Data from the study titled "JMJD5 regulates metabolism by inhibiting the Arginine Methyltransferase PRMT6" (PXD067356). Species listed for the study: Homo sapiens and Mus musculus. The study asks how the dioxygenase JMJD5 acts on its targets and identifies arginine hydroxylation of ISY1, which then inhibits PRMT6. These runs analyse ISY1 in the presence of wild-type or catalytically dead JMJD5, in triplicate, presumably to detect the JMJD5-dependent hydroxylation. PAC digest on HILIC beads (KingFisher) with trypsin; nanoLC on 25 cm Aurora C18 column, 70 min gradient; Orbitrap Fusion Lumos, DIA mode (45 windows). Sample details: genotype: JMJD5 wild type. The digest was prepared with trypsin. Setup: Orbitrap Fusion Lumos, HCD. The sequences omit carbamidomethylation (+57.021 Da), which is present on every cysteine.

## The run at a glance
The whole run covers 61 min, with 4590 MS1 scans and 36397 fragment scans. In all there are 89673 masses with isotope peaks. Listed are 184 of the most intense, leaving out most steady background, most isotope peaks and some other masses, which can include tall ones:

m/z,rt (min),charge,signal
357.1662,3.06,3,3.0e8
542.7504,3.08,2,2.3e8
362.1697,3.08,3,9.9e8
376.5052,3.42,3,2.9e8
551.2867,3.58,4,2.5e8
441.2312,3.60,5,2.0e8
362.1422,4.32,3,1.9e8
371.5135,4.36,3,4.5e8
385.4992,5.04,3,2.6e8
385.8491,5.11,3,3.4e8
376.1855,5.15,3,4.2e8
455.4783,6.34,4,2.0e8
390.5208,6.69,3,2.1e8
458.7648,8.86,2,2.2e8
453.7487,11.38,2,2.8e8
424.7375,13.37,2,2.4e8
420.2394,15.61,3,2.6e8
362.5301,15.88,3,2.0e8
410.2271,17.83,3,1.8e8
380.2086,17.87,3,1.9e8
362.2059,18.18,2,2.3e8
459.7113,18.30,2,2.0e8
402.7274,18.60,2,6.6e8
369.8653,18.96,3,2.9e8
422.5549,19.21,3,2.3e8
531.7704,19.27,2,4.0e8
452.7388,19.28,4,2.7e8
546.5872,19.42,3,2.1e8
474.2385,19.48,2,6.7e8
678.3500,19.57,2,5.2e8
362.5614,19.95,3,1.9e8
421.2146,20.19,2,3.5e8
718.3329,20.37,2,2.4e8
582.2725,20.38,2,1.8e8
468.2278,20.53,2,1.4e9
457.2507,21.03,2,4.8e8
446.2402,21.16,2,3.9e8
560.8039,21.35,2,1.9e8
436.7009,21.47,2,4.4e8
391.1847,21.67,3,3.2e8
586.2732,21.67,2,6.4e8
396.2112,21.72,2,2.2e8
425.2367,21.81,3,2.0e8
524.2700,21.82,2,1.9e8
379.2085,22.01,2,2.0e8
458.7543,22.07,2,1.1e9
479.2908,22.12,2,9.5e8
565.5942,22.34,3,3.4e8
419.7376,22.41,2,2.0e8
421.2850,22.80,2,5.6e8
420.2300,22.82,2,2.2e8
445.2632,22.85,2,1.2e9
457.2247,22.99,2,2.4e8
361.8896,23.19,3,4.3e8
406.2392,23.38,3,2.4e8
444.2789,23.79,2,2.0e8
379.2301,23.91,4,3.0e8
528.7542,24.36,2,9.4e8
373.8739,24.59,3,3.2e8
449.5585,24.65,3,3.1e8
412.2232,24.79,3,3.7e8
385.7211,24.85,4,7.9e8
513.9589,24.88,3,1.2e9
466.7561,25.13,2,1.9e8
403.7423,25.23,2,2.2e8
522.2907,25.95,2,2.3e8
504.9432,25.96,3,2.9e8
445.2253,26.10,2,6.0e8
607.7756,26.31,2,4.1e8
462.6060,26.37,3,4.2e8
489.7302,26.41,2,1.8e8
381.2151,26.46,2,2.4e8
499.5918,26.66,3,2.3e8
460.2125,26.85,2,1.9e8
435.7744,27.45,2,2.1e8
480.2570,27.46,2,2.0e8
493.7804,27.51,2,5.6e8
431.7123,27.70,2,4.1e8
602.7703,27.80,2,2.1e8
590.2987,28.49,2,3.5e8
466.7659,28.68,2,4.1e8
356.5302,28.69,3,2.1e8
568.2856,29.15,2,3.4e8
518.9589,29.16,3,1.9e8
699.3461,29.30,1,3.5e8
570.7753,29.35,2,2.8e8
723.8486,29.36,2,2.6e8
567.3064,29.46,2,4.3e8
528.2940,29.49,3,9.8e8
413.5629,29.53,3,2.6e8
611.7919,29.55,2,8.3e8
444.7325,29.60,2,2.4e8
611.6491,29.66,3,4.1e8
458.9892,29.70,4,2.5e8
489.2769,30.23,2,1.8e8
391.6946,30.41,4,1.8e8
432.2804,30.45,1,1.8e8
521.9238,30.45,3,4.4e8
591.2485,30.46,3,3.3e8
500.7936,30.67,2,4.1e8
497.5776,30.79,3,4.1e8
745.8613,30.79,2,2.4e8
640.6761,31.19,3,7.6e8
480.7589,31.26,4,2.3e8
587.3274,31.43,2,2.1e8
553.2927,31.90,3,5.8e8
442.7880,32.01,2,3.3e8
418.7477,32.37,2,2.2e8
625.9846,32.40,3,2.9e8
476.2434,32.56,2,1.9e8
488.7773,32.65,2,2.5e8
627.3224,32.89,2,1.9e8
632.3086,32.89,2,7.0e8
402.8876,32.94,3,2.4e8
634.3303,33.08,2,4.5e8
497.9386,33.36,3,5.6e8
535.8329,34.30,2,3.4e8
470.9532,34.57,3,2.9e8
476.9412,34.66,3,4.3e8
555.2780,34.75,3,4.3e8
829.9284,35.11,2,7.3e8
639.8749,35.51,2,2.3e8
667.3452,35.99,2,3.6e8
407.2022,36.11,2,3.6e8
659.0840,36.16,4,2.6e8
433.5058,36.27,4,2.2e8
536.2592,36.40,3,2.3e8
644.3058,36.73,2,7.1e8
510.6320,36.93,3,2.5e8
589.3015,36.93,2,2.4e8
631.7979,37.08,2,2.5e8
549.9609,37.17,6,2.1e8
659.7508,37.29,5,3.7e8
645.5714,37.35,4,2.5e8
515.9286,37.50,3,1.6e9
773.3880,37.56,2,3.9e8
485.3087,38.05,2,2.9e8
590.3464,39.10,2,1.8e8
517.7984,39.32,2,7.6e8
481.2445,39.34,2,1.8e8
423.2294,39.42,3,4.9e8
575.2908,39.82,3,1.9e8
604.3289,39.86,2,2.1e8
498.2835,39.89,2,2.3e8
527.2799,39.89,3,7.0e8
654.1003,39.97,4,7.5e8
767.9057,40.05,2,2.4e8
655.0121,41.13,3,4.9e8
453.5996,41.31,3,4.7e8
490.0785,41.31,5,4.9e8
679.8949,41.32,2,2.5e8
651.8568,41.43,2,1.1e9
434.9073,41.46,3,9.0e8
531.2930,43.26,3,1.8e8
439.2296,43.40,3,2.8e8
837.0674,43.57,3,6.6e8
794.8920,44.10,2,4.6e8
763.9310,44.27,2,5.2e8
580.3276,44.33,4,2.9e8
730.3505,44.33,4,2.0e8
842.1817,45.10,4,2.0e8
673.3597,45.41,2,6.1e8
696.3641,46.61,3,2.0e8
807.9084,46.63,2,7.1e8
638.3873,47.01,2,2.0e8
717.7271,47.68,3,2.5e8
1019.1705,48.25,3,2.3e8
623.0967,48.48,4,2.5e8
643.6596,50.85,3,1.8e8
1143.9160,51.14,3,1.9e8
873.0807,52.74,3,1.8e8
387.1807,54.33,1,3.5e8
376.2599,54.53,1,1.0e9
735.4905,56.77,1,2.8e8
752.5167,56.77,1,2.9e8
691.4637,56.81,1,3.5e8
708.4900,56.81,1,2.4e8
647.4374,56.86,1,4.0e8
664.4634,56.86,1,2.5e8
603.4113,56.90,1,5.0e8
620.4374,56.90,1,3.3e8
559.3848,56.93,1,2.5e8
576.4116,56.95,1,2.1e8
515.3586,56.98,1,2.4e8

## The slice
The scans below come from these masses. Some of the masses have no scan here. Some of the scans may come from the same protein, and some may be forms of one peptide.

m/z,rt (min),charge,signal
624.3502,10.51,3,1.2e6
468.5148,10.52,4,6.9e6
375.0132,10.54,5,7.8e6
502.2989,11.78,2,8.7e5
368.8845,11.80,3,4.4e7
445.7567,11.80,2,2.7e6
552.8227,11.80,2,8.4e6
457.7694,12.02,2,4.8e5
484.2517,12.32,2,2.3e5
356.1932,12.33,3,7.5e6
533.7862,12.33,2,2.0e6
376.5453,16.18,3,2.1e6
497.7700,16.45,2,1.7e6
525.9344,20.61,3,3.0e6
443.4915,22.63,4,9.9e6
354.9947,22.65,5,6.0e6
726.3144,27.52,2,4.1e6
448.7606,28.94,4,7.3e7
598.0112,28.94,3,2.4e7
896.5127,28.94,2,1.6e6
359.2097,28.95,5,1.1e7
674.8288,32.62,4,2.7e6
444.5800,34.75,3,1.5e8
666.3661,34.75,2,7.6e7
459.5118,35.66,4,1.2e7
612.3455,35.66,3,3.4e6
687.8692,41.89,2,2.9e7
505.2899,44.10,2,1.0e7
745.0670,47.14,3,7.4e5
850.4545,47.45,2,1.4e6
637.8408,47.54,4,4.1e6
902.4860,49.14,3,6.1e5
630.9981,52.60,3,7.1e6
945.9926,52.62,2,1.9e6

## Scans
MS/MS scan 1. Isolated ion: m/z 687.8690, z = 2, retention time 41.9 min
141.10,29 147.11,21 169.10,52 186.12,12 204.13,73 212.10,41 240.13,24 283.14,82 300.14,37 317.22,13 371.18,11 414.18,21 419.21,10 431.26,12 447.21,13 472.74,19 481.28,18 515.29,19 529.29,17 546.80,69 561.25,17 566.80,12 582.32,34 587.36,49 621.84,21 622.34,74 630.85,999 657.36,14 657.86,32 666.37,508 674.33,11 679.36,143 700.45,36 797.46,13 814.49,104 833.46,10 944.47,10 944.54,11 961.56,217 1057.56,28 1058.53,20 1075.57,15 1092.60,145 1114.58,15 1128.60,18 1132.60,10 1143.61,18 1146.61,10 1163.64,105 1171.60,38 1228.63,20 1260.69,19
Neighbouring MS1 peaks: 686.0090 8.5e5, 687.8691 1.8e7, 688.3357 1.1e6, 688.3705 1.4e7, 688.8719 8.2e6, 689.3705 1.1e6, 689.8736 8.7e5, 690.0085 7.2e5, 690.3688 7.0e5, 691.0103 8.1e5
Assignments: y1 = 147.11 | y2 = 204.13 | y3 = 317.22 | y4 = 431.26 | y5 = 587.36 | y6 = 700.45 | y7 = 814.49 | y8 = 961.56 | y8(2+) = 481.28 | y9 = 1092.60 | y9(2+) = 546.80 | y10 = 1163.64 | y10(2+) = 582.32 | y11 = 1260.69 | y11(2+) = 630.85 | b2 = 212.10 | b3 = 283.14 | b4 = 414.18 | b5 = 561.25 | b8 = 944.47 | b8(2+) = 472.74 | b9 = 1058.53 | b10 = 1171.60 | b11 = 1228.63 | y2-H2O = 186.12 | y7-NH3 = 797.46 | y8-NH3 = 944.54 | y9-NH3 = 1075.57 | y10-NH3 = 1146.61 | y11-NH3(2+) = 622.34 | a10 = 1143.61 | p-NH3(2+) = 679.36 | internal PA-CO = 141.10 | internal PA = 169.10 | internal PAM = 300.14 | internal PAMF = 447.21 | internal PAMFNI = 674.33
Proposed sequence: [+43.0058]-APAMFNIRNIGK, very likely

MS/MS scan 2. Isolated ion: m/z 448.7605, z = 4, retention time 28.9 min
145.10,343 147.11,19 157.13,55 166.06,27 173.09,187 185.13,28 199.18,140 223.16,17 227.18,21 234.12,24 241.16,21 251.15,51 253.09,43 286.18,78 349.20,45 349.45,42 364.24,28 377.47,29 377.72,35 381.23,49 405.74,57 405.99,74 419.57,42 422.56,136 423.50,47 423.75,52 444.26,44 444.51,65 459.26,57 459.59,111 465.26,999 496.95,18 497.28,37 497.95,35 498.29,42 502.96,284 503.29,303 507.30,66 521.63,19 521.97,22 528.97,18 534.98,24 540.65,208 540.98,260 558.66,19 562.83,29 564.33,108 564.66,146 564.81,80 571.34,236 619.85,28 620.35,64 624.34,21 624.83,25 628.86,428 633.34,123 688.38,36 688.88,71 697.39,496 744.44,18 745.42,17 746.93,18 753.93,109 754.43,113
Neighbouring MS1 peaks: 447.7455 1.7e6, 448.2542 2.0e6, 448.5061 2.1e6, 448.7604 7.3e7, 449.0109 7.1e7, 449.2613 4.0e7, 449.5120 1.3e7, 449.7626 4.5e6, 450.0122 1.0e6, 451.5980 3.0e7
Assignments: y1 = 147.11 | y3(2+) = 145.10 | y7 = 744.44 | y11(2+) = 571.34 | y11(3+) = 381.23 | y12(2+) = 628.86 | y12(3+) = 419.57 | y13(2+) = 697.39 | y13(3+) = 465.26 | y14(2+) = 753.93 | y14(3+) = 502.96 | y14(4+) = 377.47 | y15(3+) = 540.65 | y15(4+) = 405.74 | y16(3+) = 564.33 | y16(4+) = 423.50 | b2 = 173.09 | b3 = 286.18 | y11-NH3(2+) = 562.83 | y12-H2O(2+) = 619.85 | y12-NH3(2+) = 620.35 | y13-H2O(2+) = 688.38 | y13-NH3(2+) = 688.88 | b6-H2O = 633.34 | p-H2O(4+) = 444.26 | p-NH3(4+) = 444.51 | internal AL-CO = 157.13 | internal AL = 185.13 | internal LI-CO = 199.18 | internal IH-CO = 223.16 | internal LI = 227.18 | internal IH = 251.15 | internal HD = 253.09 | internal LIH = 364.24 | y14(4+) isotope = 377.72 | y15(4+) isotope = 405.99 | y16(4+) isotope = 423.75 | y14(3+) isotope = 503.29 | y15(3+) isotope = 540.98 | y16(3+) isotope = 564.66 | y14(2+) isotope = 754.43
Proposed sequence: TALIHDGLARGIREAAK, near certain

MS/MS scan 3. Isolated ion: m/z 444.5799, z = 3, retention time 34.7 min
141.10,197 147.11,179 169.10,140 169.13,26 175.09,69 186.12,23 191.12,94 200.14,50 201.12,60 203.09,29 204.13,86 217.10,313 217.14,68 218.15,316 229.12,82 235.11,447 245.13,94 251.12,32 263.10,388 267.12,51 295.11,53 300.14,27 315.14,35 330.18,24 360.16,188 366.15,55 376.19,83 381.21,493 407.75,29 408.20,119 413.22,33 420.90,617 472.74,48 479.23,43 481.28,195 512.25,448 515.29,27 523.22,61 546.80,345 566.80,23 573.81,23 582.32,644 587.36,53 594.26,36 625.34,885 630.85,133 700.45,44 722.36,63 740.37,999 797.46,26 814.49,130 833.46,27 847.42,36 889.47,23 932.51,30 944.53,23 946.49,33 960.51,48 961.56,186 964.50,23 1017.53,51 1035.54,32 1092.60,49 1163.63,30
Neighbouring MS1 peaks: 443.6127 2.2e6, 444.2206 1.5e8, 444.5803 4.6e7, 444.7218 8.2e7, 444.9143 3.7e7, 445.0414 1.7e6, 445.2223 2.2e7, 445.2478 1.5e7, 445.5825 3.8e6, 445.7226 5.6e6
Against scan 1, this peptide measures about 43.01 Da lighter. Recurring here: that scan's y7, y8, y8(2+), y9, y9(2+), y10, y10(2+) and y11(2+). Shifted by that mass: scan 1's b2 to 169.10.
Assignments: y1 = 147.11 | y2 = 204.13 | y5 = 587.36 | y6 = 700.45 | y7 = 814.49 | y7(2+) = 407.75 | y8 = 961.56 | y8(2+) = 481.28 | y9 = 1092.60 | y9(2+) = 546.80 | y10 = 1163.63 | y10(2+) = 582.32 | y11(2+) = 630.85 | y11(3+) = 420.90 | b2 = 169.10 | y2-H2O = 186.12 | y7-NH3 = 797.46 | y8-NH3 = 944.53 | y10-NH3(2+) = 573.81 | a2 = 141.10 | internal PAM = 300.14
Proposed sequence: APAMFNIRNIGK, near certain

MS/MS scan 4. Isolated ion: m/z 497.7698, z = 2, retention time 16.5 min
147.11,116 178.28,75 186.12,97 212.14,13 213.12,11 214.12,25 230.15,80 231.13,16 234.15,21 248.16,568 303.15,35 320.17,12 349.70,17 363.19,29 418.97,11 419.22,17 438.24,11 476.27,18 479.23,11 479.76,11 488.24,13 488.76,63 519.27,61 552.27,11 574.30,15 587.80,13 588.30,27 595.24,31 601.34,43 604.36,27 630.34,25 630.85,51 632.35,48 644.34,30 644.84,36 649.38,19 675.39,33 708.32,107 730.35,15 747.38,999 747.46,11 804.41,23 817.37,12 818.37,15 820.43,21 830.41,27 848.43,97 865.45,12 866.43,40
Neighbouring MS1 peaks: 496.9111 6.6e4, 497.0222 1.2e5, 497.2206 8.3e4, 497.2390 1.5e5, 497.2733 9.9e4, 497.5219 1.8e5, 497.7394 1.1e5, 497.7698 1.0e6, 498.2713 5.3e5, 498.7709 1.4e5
Assignments: y1 = 147.11 | y2 = 248.16 | y3 = 363.19 | y4 = 476.27 | b2 = 320.17 | b4 = 519.27 | b5 = 632.35 | b6 = 747.38 | b7 = 848.43 | y2-H2O = 230.15 | y2-NH3 = 231.13 | b2-NH3 = 303.15 | b6-NH3 = 730.35 | b7-H2O = 830.41 | a5 = 604.36 | a7 = 820.43 | p-H2O(2+) = 488.76
Proposed sequence: YRAQLDTK, near certain

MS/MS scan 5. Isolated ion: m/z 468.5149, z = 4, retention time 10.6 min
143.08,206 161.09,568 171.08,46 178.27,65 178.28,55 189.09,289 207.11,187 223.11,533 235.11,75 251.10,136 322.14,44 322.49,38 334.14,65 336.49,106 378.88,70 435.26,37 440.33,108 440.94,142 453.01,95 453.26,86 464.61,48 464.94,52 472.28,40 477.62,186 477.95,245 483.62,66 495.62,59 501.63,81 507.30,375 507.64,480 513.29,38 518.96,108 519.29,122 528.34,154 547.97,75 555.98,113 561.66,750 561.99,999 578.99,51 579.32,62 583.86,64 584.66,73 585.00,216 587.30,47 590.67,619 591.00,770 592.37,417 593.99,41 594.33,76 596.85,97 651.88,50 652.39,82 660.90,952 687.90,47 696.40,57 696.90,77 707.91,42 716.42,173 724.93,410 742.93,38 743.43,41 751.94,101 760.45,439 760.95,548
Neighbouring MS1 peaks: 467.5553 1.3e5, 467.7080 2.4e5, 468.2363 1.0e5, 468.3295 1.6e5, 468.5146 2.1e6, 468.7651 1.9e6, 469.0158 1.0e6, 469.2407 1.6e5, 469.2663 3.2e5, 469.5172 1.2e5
Assignments: y8(2+) = 528.34 | y9(2+) = 592.37 | y10(2+) = 660.90 | y10(3+) = 440.94 | y11(2+) = 724.93 | y11(3+) = 483.62 | y12(2+) = 760.45 | y12(3+) = 507.30 | y13(3+) = 561.66 | y14(3+) = 590.67 | b2 = 189.09 | y9-NH3(2+) = 583.86 | y10-NH3(2+) = 652.39 | y11-NH3(2+) = 716.42 | y12-NH3(2+) = 751.94 | b2-H2O = 171.08 | b3-H2O = 334.14 | a2 = 161.09 | internal YA-CO = 207.11 | internal SY-CO = 223.11 | internal YA = 235.11 | internal SY = 251.10 | internal SYA = 322.14 | y12(3+) isotope = 507.64 | y13(3+) isotope = 561.99 | y14(3+) isotope = 591.00 | y12(2+) isotope = 760.95
Proposed sequence: TSYAQHQQVRQIRKK, near certain

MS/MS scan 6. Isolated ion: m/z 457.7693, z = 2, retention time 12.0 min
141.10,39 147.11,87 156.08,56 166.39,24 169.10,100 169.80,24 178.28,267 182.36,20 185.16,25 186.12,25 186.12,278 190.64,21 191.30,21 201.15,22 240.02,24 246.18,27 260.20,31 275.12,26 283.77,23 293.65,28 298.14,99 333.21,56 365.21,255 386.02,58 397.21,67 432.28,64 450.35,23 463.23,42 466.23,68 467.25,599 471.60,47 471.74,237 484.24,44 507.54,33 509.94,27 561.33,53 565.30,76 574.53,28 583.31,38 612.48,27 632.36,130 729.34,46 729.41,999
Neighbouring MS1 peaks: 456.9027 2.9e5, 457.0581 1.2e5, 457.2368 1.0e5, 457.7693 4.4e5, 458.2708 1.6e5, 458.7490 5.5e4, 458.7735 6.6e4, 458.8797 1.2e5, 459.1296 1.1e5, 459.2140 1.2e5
Assignments: y1 = 147.11 | y2 = 246.18 | y3 = 333.21 | y4 = 432.28 | y5 = 561.33 | y6 = 632.36 | y7 = 729.41 | y7(2+) = 365.21 | b2 = 186.12 | b2-NH3 = 169.10 | b5-NH3 = 466.23 | b6-NH3 = 565.30 | internal PAE = 298.14 | internal PAEV = 397.21 | internal PAEVS = 484.24 | internal PAEVSV = 583.31
Proposed sequence: GKPAEVSVK, near certain

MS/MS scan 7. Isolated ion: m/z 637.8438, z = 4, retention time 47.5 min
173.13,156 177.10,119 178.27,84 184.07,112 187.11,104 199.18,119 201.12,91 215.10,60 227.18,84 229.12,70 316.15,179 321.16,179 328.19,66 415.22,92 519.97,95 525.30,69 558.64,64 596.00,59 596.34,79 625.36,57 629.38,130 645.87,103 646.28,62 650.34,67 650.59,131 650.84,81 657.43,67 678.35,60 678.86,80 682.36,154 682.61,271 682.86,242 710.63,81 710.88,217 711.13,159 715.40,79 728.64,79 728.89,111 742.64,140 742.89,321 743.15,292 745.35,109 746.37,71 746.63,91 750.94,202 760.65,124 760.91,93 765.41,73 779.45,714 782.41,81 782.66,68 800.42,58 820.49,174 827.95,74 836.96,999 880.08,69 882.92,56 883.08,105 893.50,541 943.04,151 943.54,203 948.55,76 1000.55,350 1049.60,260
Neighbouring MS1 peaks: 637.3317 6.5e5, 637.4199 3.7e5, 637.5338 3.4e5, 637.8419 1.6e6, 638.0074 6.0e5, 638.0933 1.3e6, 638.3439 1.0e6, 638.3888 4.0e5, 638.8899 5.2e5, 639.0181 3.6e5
Assignments: y10(2+) = 645.87 | y12(2+) = 750.94 | y13(2+) = 779.45 | y13(3+) = 519.97 | y14(2+) = 836.96 | y15(2+) = 893.50 | y15(3+) = 596.00 | y16(2+) = 943.04 | y17(2+) = 1000.55 | y14-H2O(2+) = 827.95 | b3-H2O = 184.07 | b7-H2O = 646.28 | b8-H2O = 745.35 | internal SLD = 316.15 | internal LDV = 328.19 | internal SLDV = 415.22 | y15(3+) isotope = 596.34 | y16(2+) isotope = 943.54
Proposed sequence: GSGFSLDVIDGPISQRENLRLFK, very likely
Further peaks fit a co-eluting peptide: LLTQYILNLGK (2+, m/z 638.39): b2 = 227.18 | y6 = 657.43 | y7 = 820.49 | y8 = 948.55 | y9 = 1049.60

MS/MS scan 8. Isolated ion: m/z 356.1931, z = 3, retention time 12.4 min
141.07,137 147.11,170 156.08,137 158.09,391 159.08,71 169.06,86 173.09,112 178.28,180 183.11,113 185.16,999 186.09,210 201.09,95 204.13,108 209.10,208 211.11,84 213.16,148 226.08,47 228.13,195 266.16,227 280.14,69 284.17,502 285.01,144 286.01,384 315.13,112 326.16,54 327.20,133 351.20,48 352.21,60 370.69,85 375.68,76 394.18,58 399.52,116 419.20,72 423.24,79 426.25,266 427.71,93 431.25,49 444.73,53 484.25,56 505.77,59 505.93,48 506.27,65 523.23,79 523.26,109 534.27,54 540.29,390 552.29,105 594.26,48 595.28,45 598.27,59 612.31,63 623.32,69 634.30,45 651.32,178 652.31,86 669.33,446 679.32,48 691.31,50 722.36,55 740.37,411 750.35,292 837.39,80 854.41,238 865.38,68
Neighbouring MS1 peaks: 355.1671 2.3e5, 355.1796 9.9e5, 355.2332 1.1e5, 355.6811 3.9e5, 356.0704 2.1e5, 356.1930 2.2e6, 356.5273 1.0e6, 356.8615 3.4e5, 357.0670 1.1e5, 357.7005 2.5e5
Assignments: y1 = 147.11 | y2 = 284.17 | y4 = 426.25 | y5 = 540.29 | y6 = 669.33 | y7 = 740.37 | y7(2+) = 370.69 | y8 = 854.41 | y8(2+) = 427.71 | y9(2+) = 484.25 | b2 = 213.16 | b3 = 327.20 | y2-H2O = 266.16 | y5-NH3 = 523.26 | y6-H2O = 651.32 | y6-NH3 = 652.31 | y6-H2O(2+) = 326.16 | y7-H2O = 722.36 | y8-NH3 = 837.39 | y8-NH3(2+) = 419.20 | a2 = 185.16 | internal NA-CO = 158.09 | internal AE-CO = 173.09 | internal NA = 186.09 | internal AE = 201.09 | internal AH = 209.10 | internal IN = 228.13 | internal AAH = 280.14 | internal NAE = 315.13 | internal NAAH = 394.18
Proposed sequence: VINAENAAHK, near certain

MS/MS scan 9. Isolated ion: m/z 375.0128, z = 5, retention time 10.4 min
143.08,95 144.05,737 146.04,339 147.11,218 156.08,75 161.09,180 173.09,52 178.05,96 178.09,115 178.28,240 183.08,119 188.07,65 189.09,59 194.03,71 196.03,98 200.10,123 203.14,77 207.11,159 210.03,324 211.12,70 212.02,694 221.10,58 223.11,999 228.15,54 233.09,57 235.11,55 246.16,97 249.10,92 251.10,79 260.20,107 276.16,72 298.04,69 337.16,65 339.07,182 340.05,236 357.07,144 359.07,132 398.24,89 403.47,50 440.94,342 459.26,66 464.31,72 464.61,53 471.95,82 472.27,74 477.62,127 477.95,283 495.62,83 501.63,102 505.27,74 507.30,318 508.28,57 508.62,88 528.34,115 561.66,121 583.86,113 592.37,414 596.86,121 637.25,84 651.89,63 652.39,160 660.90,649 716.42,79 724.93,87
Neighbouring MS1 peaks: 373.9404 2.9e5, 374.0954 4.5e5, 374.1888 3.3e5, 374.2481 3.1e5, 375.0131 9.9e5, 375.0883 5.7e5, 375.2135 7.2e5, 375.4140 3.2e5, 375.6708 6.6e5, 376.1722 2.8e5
Same neutral mass as scan 5, at another charge and at about the same time. The peaks in common include scan 5's b2, y8(2+), y9(2+), y10(2+), y10(3+), y11(2+), y12(3+) and y13(3+).
Assignments: y1 = 147.11 | y7(2+) = 464.31 | y8(2+) = 528.34 | y9(2+) = 592.37 | y10(2+) = 660.90 | y10(3+) = 440.94 | y11(2+) = 724.93 | y12(3+) = 507.30 | y13(3+) = 561.66 | b2 = 189.09 | y9-NH3(2+) = 583.86 | y10-NH3(2+) = 652.39 | y11-NH3(2+) = 716.42 | a2 = 161.09 | internal AQH = 337.16
Proposed sequence: TSYAQHQQVRQIRKK, near certain

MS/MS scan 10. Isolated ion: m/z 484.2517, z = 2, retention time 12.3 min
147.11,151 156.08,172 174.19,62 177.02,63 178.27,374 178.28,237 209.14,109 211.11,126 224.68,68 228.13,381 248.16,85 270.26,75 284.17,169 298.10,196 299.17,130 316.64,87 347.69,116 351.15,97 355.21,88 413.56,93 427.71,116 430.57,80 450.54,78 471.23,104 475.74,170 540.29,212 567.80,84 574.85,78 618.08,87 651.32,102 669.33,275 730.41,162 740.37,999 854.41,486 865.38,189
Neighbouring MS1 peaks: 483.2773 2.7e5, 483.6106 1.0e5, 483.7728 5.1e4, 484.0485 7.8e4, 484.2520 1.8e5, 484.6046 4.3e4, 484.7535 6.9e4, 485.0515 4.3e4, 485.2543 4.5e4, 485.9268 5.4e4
Relative to scan 8, this peptide measures about 99.07 Da lighter. The two peak together, so the shorter may have broken off the longer in the ion source. Shared peaks include scan 8's y1, y2, y5, y6, y7, y8 and y8(2+). Moved by the same mass: scan 8's b3 to 228.13 (b2 here).
Assignments: y1 = 147.11 | y2 = 284.17 | y3 = 355.21 | y5 = 540.29 | y6 = 669.33 | y7 = 740.37 | y8 = 854.41 | y8(2+) = 427.71 | b2 = 228.13 | b3 = 299.17 | y6-H2O = 651.32 | b2-NH3 = 211.11 | p-NH3(2+) = 475.74
Proposed sequence: INAENAAHK, near certain

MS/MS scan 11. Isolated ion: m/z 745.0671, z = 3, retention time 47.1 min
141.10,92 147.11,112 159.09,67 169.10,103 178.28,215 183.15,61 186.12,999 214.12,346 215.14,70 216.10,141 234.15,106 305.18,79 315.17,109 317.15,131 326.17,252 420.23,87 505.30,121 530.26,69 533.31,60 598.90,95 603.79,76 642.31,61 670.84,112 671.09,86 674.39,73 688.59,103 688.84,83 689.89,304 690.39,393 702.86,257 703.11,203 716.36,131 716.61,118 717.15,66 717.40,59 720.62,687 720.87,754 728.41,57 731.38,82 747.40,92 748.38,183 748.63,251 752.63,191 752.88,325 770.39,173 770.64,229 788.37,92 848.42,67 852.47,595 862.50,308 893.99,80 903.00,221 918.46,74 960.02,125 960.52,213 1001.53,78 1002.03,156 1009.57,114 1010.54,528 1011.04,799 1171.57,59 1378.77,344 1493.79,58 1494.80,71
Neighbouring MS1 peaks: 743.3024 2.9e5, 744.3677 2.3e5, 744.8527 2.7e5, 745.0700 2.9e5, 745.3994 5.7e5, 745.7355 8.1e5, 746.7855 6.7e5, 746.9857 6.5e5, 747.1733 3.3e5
Assignments: y1 = 147.11 | y2 = 234.15 | y3 = 305.18 | y5 = 505.30 | y8 = 862.50 | y9 = 1009.57 | y13 = 1378.77 | y13(2+) = 689.89 | y14 = 1493.79 | y14(2+) = 747.40 | y16(2+) = 852.47 | y17(2+) = 903.00 | y18(2+) = 960.02 | y19(2+) = 1010.54 | b2 = 214.12 | b3 = 315.17 | b5 = 530.26 | y17-H2O(2+) = 893.99 | y19-H2O(2+) = 1001.53 | y19-NH3(2+) = 1002.03 | a2 = 186.12 | internal TNT = 317.15 | internal PID = 326.17 | internal SGKF = 420.23 | y13(2+) isotope = 690.39 | y18(2+) isotope = 960.52 | y19(2+) isotope = 1011.04 | y14 isotope = 1494.80
Proposed sequence: NVTNTPIDPSGKFPFISLASK, near certain

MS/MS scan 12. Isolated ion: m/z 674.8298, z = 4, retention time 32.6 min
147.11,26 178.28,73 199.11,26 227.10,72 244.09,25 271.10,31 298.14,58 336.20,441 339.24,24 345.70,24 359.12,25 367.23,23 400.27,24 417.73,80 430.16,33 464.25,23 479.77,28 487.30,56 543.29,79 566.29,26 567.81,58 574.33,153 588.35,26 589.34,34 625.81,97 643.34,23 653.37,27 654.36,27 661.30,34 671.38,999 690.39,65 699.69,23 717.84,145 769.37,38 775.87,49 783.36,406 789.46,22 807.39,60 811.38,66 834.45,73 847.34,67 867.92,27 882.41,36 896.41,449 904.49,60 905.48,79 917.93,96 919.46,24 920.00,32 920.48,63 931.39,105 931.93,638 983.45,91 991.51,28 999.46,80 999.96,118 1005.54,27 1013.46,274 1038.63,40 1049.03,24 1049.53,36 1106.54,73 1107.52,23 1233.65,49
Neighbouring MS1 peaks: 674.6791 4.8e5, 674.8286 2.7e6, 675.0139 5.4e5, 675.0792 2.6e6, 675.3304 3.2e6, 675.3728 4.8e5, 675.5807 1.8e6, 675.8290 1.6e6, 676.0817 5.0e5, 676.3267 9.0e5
Assignments: y1 = 147.11 | y3 = 400.27 | y4 = 487.30 | y5 = 574.33 | y6 = 671.38 | y6(2+) = 336.20 | y7 = 834.45 | y7(2+) = 417.73 | y8 = 905.48 | y10(2+) = 566.29 | b8 = 931.39 | b11(2+) = 661.30 | b12(2+) = 717.84 | b13(2+) = 783.36 | b15(2+) = 896.41 | b16(2+) = 931.93 | b17(2+) = 1013.46 | y6-H2O = 653.37 | y6-NH3 = 654.36 | internal PE-CO = 199.11 | internal PE = 227.10 | internal EN = 244.09 | internal PEA = 298.14
Proposed sequence: TRPSENMDSRFLMPEAYPSSPRK, near certain

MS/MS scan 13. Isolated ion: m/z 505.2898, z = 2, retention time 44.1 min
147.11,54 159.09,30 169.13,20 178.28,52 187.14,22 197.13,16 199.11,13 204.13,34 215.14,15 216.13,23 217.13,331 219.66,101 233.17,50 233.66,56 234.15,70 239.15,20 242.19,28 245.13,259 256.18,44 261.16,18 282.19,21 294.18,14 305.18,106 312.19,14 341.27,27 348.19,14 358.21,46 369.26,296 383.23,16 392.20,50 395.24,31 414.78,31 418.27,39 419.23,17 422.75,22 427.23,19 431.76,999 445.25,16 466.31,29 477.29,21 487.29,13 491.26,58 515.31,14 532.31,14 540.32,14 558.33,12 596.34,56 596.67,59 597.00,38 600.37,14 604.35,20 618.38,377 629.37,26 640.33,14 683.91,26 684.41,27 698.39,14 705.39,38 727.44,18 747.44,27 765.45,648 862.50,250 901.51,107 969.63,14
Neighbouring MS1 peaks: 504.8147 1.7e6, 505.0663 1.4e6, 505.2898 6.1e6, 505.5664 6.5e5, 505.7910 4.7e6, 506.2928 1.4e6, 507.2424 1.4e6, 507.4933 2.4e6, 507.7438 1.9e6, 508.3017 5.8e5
Relative to scan 11, this peptide measures about 1223.61 Da lighter. Shared peaks include scan 11's y1, y2, y3 and y8.
Assignments: y1 = 147.11 | y2 = 234.15 | y3 = 305.18 | y4 = 418.27 | y6 = 618.38 | y7 = 765.45 | y7(2+) = 383.23 | y8 = 862.50 | y8(2+) = 431.76 | b2 = 245.13 | b3 = 392.20 | b6 = 705.39 | y2-H2O = 216.13 | y5-H2O = 487.29 | y6-H2O = 600.37 | y7-H2O = 747.44 | y8-H2O(2+) = 422.75 | a2 = 217.13 | internal FI-CO = 233.17 | internal FI = 261.16 | internal FIS = 348.19 | internal PFI = 358.21 | internal PFIS = 445.25 | internal PFISL = 558.33 | internal PFISLA = 629.37
Proposed sequence: FPFISLASK, near certain
Further peaks fit a co-eluting peptide: VRLPPPTILKPVTLWTGK (4+, m/z 504.82): y2 = 204.13 | b2 = 256.18 | b3 = 369.26 | b4 = 466.31 | y4 = 491.26 | y5 = 604.35 | y8 = 901.51

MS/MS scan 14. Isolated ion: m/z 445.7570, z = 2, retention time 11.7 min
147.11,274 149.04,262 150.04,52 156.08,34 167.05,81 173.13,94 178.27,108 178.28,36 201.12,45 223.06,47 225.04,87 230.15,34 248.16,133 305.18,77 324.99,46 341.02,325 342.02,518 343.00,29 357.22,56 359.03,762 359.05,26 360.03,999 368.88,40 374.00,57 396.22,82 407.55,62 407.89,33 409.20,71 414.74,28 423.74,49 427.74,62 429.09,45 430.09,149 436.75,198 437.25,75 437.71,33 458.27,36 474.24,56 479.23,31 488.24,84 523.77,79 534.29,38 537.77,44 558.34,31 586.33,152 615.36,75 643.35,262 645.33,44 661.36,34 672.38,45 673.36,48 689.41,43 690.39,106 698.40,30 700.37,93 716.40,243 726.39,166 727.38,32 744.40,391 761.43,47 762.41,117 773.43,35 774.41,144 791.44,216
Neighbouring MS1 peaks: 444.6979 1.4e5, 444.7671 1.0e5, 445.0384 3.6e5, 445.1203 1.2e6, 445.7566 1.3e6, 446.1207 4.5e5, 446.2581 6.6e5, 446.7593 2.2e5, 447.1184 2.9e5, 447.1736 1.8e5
Assignments: y1 = 147.11 | y2 = 248.16 | y3 = 305.18 | y5 = 534.29 | y6 = 690.39 | y7 = 791.44 | y7(2+) = 396.22 | b2 = 201.12 | b3 = 357.22 | b4 = 458.27 | b5 = 586.33 | b6 = 643.35 | b7 = 744.40 | y2-H2O = 230.15 | y6-H2O = 672.38 | y6-NH3 = 673.36 | y7-H2O = 773.43 | y7-NH3 = 774.41 | b7-H2O = 726.39 | b7-NH3 = 727.38 | a2 = 173.13 | a5 = 558.34 | a6 = 615.36 | a7 = 716.40 | p-H2O(2+) = 436.75 | p-NH3(2+) = 437.25
Proposed sequence: VTRTQGTK, near certain

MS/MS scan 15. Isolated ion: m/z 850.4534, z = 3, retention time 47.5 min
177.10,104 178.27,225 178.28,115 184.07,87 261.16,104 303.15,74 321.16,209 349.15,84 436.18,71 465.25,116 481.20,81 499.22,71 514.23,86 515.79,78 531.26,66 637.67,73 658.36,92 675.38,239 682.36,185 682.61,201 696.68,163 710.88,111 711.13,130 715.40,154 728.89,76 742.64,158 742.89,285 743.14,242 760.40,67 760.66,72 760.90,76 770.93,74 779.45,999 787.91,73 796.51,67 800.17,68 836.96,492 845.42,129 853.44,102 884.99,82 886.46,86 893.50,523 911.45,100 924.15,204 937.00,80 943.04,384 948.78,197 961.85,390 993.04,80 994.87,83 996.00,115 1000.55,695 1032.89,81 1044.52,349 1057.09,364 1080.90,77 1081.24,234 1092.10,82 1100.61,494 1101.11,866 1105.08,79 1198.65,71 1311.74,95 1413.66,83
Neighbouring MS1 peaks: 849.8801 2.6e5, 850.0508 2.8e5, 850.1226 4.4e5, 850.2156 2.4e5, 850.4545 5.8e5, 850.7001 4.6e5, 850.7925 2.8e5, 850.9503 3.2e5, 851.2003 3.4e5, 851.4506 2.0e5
Assignments: y13(2+) = 779.45 | y14(2+) = 836.96 | y15(2+) = 893.50 | y16(2+) = 943.04 | y17(2+) = 1000.55 | y18(2+) = 1057.09 | y19(2+) = 1100.61 | b4 = 349.15 | b5 = 436.18 | y13-NH3(2+) = 770.93 | y15-NH3(2+) = 884.99 | y19-NH3(2+) = 1092.10 | b3-H2O = 184.07 | b6-H2O = 531.26 | a4 = 321.16 | y19(2+) isotope = 1101.11
Proposed sequence: GSGFSLDVIDGPISQRENLRLFK with an M+1 precursor, very likely

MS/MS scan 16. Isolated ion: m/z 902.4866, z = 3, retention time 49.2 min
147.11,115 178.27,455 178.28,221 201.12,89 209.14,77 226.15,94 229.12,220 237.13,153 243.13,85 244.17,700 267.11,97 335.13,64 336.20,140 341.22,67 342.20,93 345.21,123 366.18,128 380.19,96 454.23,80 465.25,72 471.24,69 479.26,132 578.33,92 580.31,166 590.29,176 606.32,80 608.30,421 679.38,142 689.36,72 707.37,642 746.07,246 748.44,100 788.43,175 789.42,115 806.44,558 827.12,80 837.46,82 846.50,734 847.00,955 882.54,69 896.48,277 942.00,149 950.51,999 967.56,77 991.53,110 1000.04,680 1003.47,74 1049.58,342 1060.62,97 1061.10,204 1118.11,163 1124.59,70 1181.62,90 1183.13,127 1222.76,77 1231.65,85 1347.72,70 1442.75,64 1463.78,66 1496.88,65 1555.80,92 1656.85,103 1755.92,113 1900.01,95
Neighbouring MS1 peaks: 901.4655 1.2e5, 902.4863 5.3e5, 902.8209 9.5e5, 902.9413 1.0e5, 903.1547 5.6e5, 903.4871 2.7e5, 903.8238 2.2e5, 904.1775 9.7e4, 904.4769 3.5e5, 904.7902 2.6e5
Assignments: y1 = 147.11 | y2 = 244.17 | y3 = 345.21 | y5 = 606.32 | y11 = 1347.72 | y14(2+) = 837.46 | y16 = 1900.01 | y16(2+) = 950.51 | y17(2+) = 1000.04 | y18(2+) = 1049.58 | y19(2+) = 1118.11 | b2 = 229.12 | b3 = 342.20 | b4 = 471.24 | b5 = 608.30 | b6 = 707.37 | b7 = 806.44 | b21(2+) = 1231.65 | y2-H2O = 226.15 | y16-NH3(2+) = 942.00 | y17-NH3(2+) = 991.53 | b5-H2O = 590.29 | b6-H2O = 689.36 | b7-H2O = 788.43 | a2 = 201.12 | a5 = 580.31 | a6 = 679.38 | p-H2O(3+) = 896.48 | internal HV-CO = 209.14 | internal HV = 237.13 | internal LE = 243.13 | internal EH = 267.11 | internal HVV = 336.20 | internal EHV = 366.18 | internal LEH = 380.19 | internal PELN = 454.23 | internal EHVV = 465.25 | internal VLEH = 479.26
Proposed sequence: EVLEHVVPELNVQCLRLAFNTPK, near certain

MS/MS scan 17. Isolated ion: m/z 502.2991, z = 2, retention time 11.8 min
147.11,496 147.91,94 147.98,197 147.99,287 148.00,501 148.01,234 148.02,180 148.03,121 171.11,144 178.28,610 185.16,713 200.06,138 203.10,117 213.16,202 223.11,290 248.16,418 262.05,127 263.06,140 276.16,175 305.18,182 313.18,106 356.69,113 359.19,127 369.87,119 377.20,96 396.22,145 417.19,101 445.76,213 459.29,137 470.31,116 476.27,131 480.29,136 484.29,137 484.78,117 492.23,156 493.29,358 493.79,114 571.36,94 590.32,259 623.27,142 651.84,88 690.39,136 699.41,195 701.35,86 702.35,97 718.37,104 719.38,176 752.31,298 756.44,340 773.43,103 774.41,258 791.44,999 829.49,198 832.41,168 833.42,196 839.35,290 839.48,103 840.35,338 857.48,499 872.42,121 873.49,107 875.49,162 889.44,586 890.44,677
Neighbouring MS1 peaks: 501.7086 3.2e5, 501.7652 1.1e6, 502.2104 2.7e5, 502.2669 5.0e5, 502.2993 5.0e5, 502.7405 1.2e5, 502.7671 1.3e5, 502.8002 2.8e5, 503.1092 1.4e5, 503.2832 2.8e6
Against scan 14, this peptide measures about 113.08 Da heavier. The two peak together, so the shorter may have broken off the longer in the ion source. Recurring here: scan 14's y1, y2, y3, y6, y7 and y7(2+). Shifted by that mass: scan 14's b3 to 470.31 (b4 here), b4 to 571.36 (b5 here), b5 to 699.41 (b6 here), b6 to 756.44 (b7 here), b7 to 857.48 (b8 here).
Assignments: y1 = 147.11 | y2 = 248.16 | y3 = 305.18 | y6 = 690.39 | y7 = 791.44 | y7(2+) = 396.22 | y8(2+) = 445.76 | b2 = 213.16 | b4 = 470.31 | b5 = 571.36 | b6 = 699.41 | b7 = 756.44 | b8 = 857.48 | y7-H2O = 773.43 | y7-NH3 = 774.41 | y8-NH3 = 873.49 | b8-H2O = 839.48 | a2 = 185.16 | a8 = 829.49 | p-H2O(2+) = 493.29 | p-NH3(2+) = 493.79
Proposed sequence: LVTRTQGTK, near certain

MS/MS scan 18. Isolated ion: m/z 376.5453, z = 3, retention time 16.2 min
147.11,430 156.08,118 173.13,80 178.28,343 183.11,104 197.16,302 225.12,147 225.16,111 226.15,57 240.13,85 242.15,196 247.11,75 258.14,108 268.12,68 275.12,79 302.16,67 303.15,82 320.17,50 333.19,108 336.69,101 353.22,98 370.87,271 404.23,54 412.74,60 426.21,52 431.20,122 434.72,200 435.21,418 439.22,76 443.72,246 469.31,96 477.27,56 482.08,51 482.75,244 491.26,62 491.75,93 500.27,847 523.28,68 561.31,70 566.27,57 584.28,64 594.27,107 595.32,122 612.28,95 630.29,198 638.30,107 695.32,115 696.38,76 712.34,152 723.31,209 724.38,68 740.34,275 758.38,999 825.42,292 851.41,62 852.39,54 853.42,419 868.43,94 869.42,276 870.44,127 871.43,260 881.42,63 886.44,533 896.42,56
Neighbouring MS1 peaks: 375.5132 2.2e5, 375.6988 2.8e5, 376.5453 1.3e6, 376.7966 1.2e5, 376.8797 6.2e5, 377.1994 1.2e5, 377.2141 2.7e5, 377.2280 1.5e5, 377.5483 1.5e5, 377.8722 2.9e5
Assignments: y1 = 147.11 | y3 = 439.22 | y4 = 595.32 | y5 = 758.38 | y6 = 886.44 | y6(2+) = 443.72 | y7(2+) = 500.27 | b7(2+) = 491.26 | y2-H2O = 258.14 | y6-H2O = 868.43 | y6-NH3 = 869.42 | y6-H2O(2+) = 434.72 | y6-NH3(2+) = 435.21 | y7-NH3(2+) = 491.75 | b2-NH3 = 225.16 | b3-NH3 = 353.22 | b5-NH3(2+) = 336.69 | b7-NH3(2+) = 482.75 | p-NH3(3+) = 370.87 | internal LQ = 242.15 | internal YR = 320.17 | internal LQYR = 561.31 | internal YRYE = 612.28
Proposed sequence: KLQYRYEK, near certain

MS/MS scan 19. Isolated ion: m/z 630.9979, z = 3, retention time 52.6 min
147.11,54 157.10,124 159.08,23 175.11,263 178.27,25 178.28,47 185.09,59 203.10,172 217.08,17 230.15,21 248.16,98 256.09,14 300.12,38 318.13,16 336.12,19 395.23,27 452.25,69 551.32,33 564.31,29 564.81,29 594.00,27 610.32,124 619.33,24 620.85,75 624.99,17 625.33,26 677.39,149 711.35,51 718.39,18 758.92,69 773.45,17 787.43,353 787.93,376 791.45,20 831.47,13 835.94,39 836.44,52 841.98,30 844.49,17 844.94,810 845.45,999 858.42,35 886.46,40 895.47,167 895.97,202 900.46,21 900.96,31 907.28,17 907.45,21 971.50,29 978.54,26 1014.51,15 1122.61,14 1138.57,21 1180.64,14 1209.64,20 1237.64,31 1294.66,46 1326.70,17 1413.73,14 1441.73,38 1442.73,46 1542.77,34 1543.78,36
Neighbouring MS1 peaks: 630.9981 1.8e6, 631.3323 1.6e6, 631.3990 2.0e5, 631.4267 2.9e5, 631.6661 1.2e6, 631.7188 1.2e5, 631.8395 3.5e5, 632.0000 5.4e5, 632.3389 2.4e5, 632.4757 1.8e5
Assignments: y1 = 147.11 | y2 = 248.16 | y3 = 395.23 | y4 = 452.25 | y5 = 551.32 | y6 = 711.35 | y7 = 858.42 | y8 = 971.50 | y9(2+) = 564.31 | y10(2+) = 620.85 | y11(2+) = 677.39 | y12(2+) = 758.92 | y13(2+) = 787.43 | y14(2+) = 844.94 | y15(2+) = 895.47 | b2 = 203.10 | b3 = 318.13 | b10 = 1180.64 | y2-H2O = 230.15 | y14-H2O(2+) = 835.94 | y14-NH3(2+) = 836.44 | y15-H2O(2+) = 886.46 | b2-H2O = 185.09 | b3-H2O = 300.12 | a2 = 175.11 | p-H2O(3+) = 624.99 | p-NH3(3+) = 625.33 | internal VG = 157.10 | internal TD = 217.08 | internal DGY = 336.12 | y9(2+) isotope = 564.81 | y13(2+) isotope = 787.93 | y14(2+) isotope = 845.45 | y15(2+) isotope = 895.97
Proposed sequence: TTDGYLLRLFCVGFTK, near certain

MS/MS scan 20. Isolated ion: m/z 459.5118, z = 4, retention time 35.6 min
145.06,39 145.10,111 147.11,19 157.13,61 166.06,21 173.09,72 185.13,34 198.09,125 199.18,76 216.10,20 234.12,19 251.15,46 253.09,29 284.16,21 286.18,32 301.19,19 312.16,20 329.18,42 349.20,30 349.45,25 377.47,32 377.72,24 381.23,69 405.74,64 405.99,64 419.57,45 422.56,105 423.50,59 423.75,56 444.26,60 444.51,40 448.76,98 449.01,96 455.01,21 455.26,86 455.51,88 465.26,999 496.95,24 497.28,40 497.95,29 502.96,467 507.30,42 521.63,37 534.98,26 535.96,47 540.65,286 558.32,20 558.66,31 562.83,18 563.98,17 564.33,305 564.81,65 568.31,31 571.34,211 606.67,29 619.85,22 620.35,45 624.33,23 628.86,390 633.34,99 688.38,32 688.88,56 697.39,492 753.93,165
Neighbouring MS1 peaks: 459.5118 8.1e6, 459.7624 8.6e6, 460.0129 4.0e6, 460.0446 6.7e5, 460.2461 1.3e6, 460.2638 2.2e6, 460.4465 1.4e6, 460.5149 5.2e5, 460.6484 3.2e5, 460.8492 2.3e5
Against scan 2, the neutral mass is about 43.01 Da heavier. The peaks in common include that scan's y13(3+), y14(2+), y14(3+), y14(4+), y15(3+), y15(4+), y16(3+) and y16(4+). Moved by the same mass: that scan's b2 to 216.10, b3 to 329.18.
Assignments: y1 = 147.11 | y3(2+) = 145.10 | y11(2+) = 571.34 | y11(3+) = 381.23 | y12(2+) = 628.86 | y12(3+) = 419.57 | y13(2+) = 697.39 | y13(3+) = 465.26 | y14(2+) = 753.93 | y14(3+) = 502.96 | y14(4+) = 377.47 | y15(3+) = 540.65 | y15(4+) = 405.74 | y16(3+) = 564.33 | y16(4+) = 423.50 | b1 = 145.06 | b2 = 216.10 | b3 = 329.18 | y11-NH3(2+) = 562.83 | y12-H2O(2+) = 619.85 | y12-NH3(2+) = 620.35 | y13-H2O(2+) = 688.38 | y13-NH3(2+) = 688.88 | b2-H2O = 198.09 | a3 = 301.19 | p-H2O(4+) = 455.01 | p-NH3(4+) = 455.26 | internal AL-CO = 157.13 | internal AL = 185.13 | internal IH = 251.15 | internal HD = 253.09 | y14(4+) isotope = 377.72 | y15(4+) isotope = 405.99 | y16(4+) isotope = 423.75 | p-NH3(4+) isotope = 455.51
Proposed sequence: [+43.0058]-TALIHDGLARGIREAAK, very likely

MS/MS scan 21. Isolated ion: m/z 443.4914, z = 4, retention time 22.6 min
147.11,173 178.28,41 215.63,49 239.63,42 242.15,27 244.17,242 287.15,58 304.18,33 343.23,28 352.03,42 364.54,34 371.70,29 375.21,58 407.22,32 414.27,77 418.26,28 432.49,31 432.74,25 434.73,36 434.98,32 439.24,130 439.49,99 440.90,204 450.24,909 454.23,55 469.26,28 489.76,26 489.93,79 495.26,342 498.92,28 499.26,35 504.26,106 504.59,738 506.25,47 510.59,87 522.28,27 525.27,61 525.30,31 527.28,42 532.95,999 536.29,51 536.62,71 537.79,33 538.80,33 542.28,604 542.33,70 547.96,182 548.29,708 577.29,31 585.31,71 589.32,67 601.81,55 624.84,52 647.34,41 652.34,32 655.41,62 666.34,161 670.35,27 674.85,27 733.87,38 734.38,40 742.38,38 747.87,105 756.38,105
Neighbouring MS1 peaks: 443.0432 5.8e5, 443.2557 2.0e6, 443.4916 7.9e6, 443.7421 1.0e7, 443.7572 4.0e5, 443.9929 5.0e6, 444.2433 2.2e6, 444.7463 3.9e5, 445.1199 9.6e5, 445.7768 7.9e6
Assignments: y1 = 147.11 | y7(2+) = 469.26 | y12(3+) = 489.93 | b2 = 304.18 | b3 = 375.21 | b4 = 506.25 | b5 = 577.29 | b9(3+) = 364.54 | b10(3+) = 407.22 | b11(2+) = 674.85 | b11(3+) = 450.24 | b12(2+) = 756.38 | b12(3+) = 504.59 | b13(3+) = 542.28 | y8-NH3(2+) = 538.80 | y9-NH3(2+) = 589.32 | y10-NH3(2+) = 624.84 | b2-NH3 = 287.15 | b9-NH3(2+) = 537.79 | b10-NH3(2+) = 601.81 | b11-NH3(2+) = 666.34 | b12-NH3(2+) = 747.87 | p-NH3(4+) = 439.24 | p-NH3(4+) isotope = 439.49
Proposed sequence: FRAMATRTRQEYLK, near certain

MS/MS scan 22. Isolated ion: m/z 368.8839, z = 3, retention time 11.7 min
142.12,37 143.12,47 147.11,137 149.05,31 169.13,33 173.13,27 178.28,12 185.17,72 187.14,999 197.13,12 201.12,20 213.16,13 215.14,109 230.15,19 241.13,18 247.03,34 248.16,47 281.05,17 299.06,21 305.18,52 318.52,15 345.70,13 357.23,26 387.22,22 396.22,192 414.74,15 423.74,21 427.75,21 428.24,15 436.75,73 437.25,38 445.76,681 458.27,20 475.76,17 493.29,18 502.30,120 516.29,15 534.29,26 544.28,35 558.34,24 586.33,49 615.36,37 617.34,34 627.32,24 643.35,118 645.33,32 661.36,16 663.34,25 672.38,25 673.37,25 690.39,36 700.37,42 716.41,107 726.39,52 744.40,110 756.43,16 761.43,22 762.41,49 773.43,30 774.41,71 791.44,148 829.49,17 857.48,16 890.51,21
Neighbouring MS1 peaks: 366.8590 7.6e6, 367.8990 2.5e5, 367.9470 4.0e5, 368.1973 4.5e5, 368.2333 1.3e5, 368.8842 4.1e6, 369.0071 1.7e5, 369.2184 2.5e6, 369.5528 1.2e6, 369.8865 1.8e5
Relative to scan 17, the neutral mass is about 101.05 Da heavier. The two peak together, so the shorter may have broken off the longer in the ion source. The peaks in common include scan 17's y1, y2, y3, y6, y7, y7(2+) and y8(2+). Shifted by that mass: scan 17's b7 to 857.48 (b8 here).
Assignments: y1 = 147.11 | y2 = 248.16 | y3 = 305.18 | y5 = 534.29 | y6 = 690.39 | y6(2+) = 345.70 | y7 = 791.44 | y7(2+) = 396.22 | y8 = 890.51 | y8(2+) = 445.76 | y9(2+) = 502.30 | b2 = 215.14 | b8 = 857.48 | y2-H2O = 230.15 | y6-H2O = 672.38 | y6-NH3 = 673.37 | y7-H2O = 773.43 | y7-NH3 = 774.41 | y7-H2O(2+) = 387.22 | y8-H2O(2+) = 436.75 | y8-NH3(2+) = 437.25 | y9-H2O(2+) = 493.29 | b2-H2O = 197.13 | a2 = 187.14 | a8 = 829.49 | internal VT-CO = 173.13 | internal LV-CO = 185.17 | internal VT = 201.12 | internal LV = 213.16 | internal VTR = 357.23 | internal VTRT = 458.27
Proposed sequence: TLVTRTQGTK, near certain

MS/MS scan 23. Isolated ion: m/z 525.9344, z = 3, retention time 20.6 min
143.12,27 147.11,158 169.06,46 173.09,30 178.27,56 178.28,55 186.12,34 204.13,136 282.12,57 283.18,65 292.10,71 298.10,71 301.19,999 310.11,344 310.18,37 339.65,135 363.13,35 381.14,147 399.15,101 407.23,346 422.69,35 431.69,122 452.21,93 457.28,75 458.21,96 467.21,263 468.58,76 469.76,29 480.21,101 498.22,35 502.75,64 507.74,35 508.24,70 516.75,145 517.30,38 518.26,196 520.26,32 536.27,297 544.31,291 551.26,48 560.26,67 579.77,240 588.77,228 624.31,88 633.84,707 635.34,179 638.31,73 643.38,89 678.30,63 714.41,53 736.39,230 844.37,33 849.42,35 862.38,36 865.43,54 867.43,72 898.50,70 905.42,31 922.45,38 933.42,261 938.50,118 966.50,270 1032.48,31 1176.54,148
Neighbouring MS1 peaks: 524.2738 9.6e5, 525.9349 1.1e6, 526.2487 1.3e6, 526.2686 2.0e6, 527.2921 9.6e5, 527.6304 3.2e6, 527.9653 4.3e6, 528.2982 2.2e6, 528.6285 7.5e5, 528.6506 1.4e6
Assignments: y1 = 147.11 | y2 = 204.13 | y3 = 301.19 | y5 = 457.28 | y6 = 544.31 | y7 = 643.38 | y8 = 714.41 | y10 = 898.50 | y13(2+) = 633.84 | y14(3+) = 468.58 | b3 = 310.11 | b6 = 678.30 | b6(2+) = 339.65 | b8 = 862.38 | b8(2+) = 431.69 | b9 = 933.42 | b9(2+) = 467.21 | b10 = 1032.48 | b10(2+) = 516.75 | b11(2+) = 560.26 | b12 = 1176.54 | b12(2+) = 588.77 | b13(2+) = 638.31 | y2-H2O = 186.12 | y3-H2O = 283.18 | b3-H2O = 292.10 | b8-H2O = 844.37 | b8-H2O(2+) = 422.69 | b9-H2O(2+) = 458.21 | b10-H2O(2+) = 507.74 | b11-H2O(2+) = 551.26 | b12-H2O(2+) = 579.77 | a3 = 282.12 | a9 = 905.42 | internal PRDPSA = 624.31
Proposed sequence: DGHPRDPSAVSGVPGK, near certain
Further peaks fit a co-eluting peptide: EGETVEPYK (2+, m/z 526.25): y2 = 310.18 | y3 = 407.23 | y4 = 536.27 | y5 = 635.34 | y6 = 736.39 | y7 = 865.43 | y8 = 922.45

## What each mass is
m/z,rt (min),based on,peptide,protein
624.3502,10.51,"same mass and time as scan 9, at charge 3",TSYAQHQQVRQIRKK,RPS3A
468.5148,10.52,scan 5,TSYAQHQQVRQIRKK,RPS3A
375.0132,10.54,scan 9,TSYAQHQQVRQIRKK,RPS3A
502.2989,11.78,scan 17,LVTRTQGTK,RPS3A
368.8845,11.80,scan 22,TLVTRTQGTK,RPS3A
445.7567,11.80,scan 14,VTRTQGTK,RPS3A
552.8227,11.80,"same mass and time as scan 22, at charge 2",TLVTRTQGTK,RPS3A
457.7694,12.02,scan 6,GKPAEVSVK,RAPGEF1
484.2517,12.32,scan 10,INAENAAHK,SIPA1L1 (or a close relative)
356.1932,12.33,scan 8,VINAENAAHK,SIPA1L1 (or a close relative)
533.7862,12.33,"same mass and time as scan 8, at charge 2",VINAENAAHK,SIPA1L1 (or a close relative)
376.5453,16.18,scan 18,KLQYRYEK,RAPGEF1
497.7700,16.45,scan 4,YRAQLDTK,SIPA1L1 (or a close relative)
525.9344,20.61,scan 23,DGHPRDPSAVSGVPGK,RAPGEF1
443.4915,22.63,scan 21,FRAMATRTRQEYLK,SIPA1L1 (or a close relative)
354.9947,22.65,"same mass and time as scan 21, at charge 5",FRAMATRTRQEYLK,SIPA1L1 (or a close relative)
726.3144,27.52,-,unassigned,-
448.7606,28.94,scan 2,TALIHDGLARGIREAAK,RPS12
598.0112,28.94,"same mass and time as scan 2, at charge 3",TALIHDGLARGIREAAK,RPS12
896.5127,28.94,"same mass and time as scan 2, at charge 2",TALIHDGLARGIREAAK,RPS12
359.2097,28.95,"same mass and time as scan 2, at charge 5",TALIHDGLARGIREAAK,RPS12
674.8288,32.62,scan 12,TRPSENMDSRFLMPEAYPSSPRK,SIPA1L1
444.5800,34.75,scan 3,APAMFNIRNIGK,RPS3A
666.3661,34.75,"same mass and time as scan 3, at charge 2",APAMFNIRNIGK,RPS3A
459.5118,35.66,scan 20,[+43.0058]-TALIHDGLARGIREAAK,RPS12
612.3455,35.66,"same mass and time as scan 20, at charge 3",[+43.0058]-TALIHDGLARGIREAAK,RPS12
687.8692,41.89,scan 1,[+43.0058]-APAMFNIRNIGK,RPS3A
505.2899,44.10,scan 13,FPFISLASK,SIPA1L1
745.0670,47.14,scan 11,NVTNTPIDPSGKFPFISLASK,SIPA1L1
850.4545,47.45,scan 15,GSGFSLDVIDGPISQRENLRLFK with an M+1 precursor,SIPA1L1
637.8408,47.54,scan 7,GSGFSLDVIDGPISQRENLRLFK,SIPA1L1
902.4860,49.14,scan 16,EVLEHVVPELNVQCLRLAFNTPK,SIPA1L1
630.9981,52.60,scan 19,TTDGYLLRLFCVGFTK,RPS3A
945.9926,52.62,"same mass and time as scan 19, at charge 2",TTDGYLLRLFCVGFTK,RPS3A

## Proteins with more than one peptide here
- Scans 1, 3, 5, 9, 14, 17, 19 and 22: 6 peptides of Small ribosomal subunit protein eS1 (RPS3A, P61247). These scans cover residues 35-56, 129-144 and 153-167 of its 264 residues.
- Scans 4, 7, 8, 10, 11, 12, 13, 15, 16 and 21: 9 peptides of Signal-induced proliferation-associated 1-like protein 1 (SIPA1L1, O43166). These scans cover residues 143-165, 254-276, 572-594, 657-664, 788-797, 801-814 and 820-840 of its 1804 residues. 4 of the peptides could also come from a close relative.
- Scans 6, 18 and 23: 3 peptides of Rap guanine nucleotide exchange factor 1 (RAPGEF1, Q13905). These scans cover residues 34-42, 625-640 and 735-742 of its 1077 residues.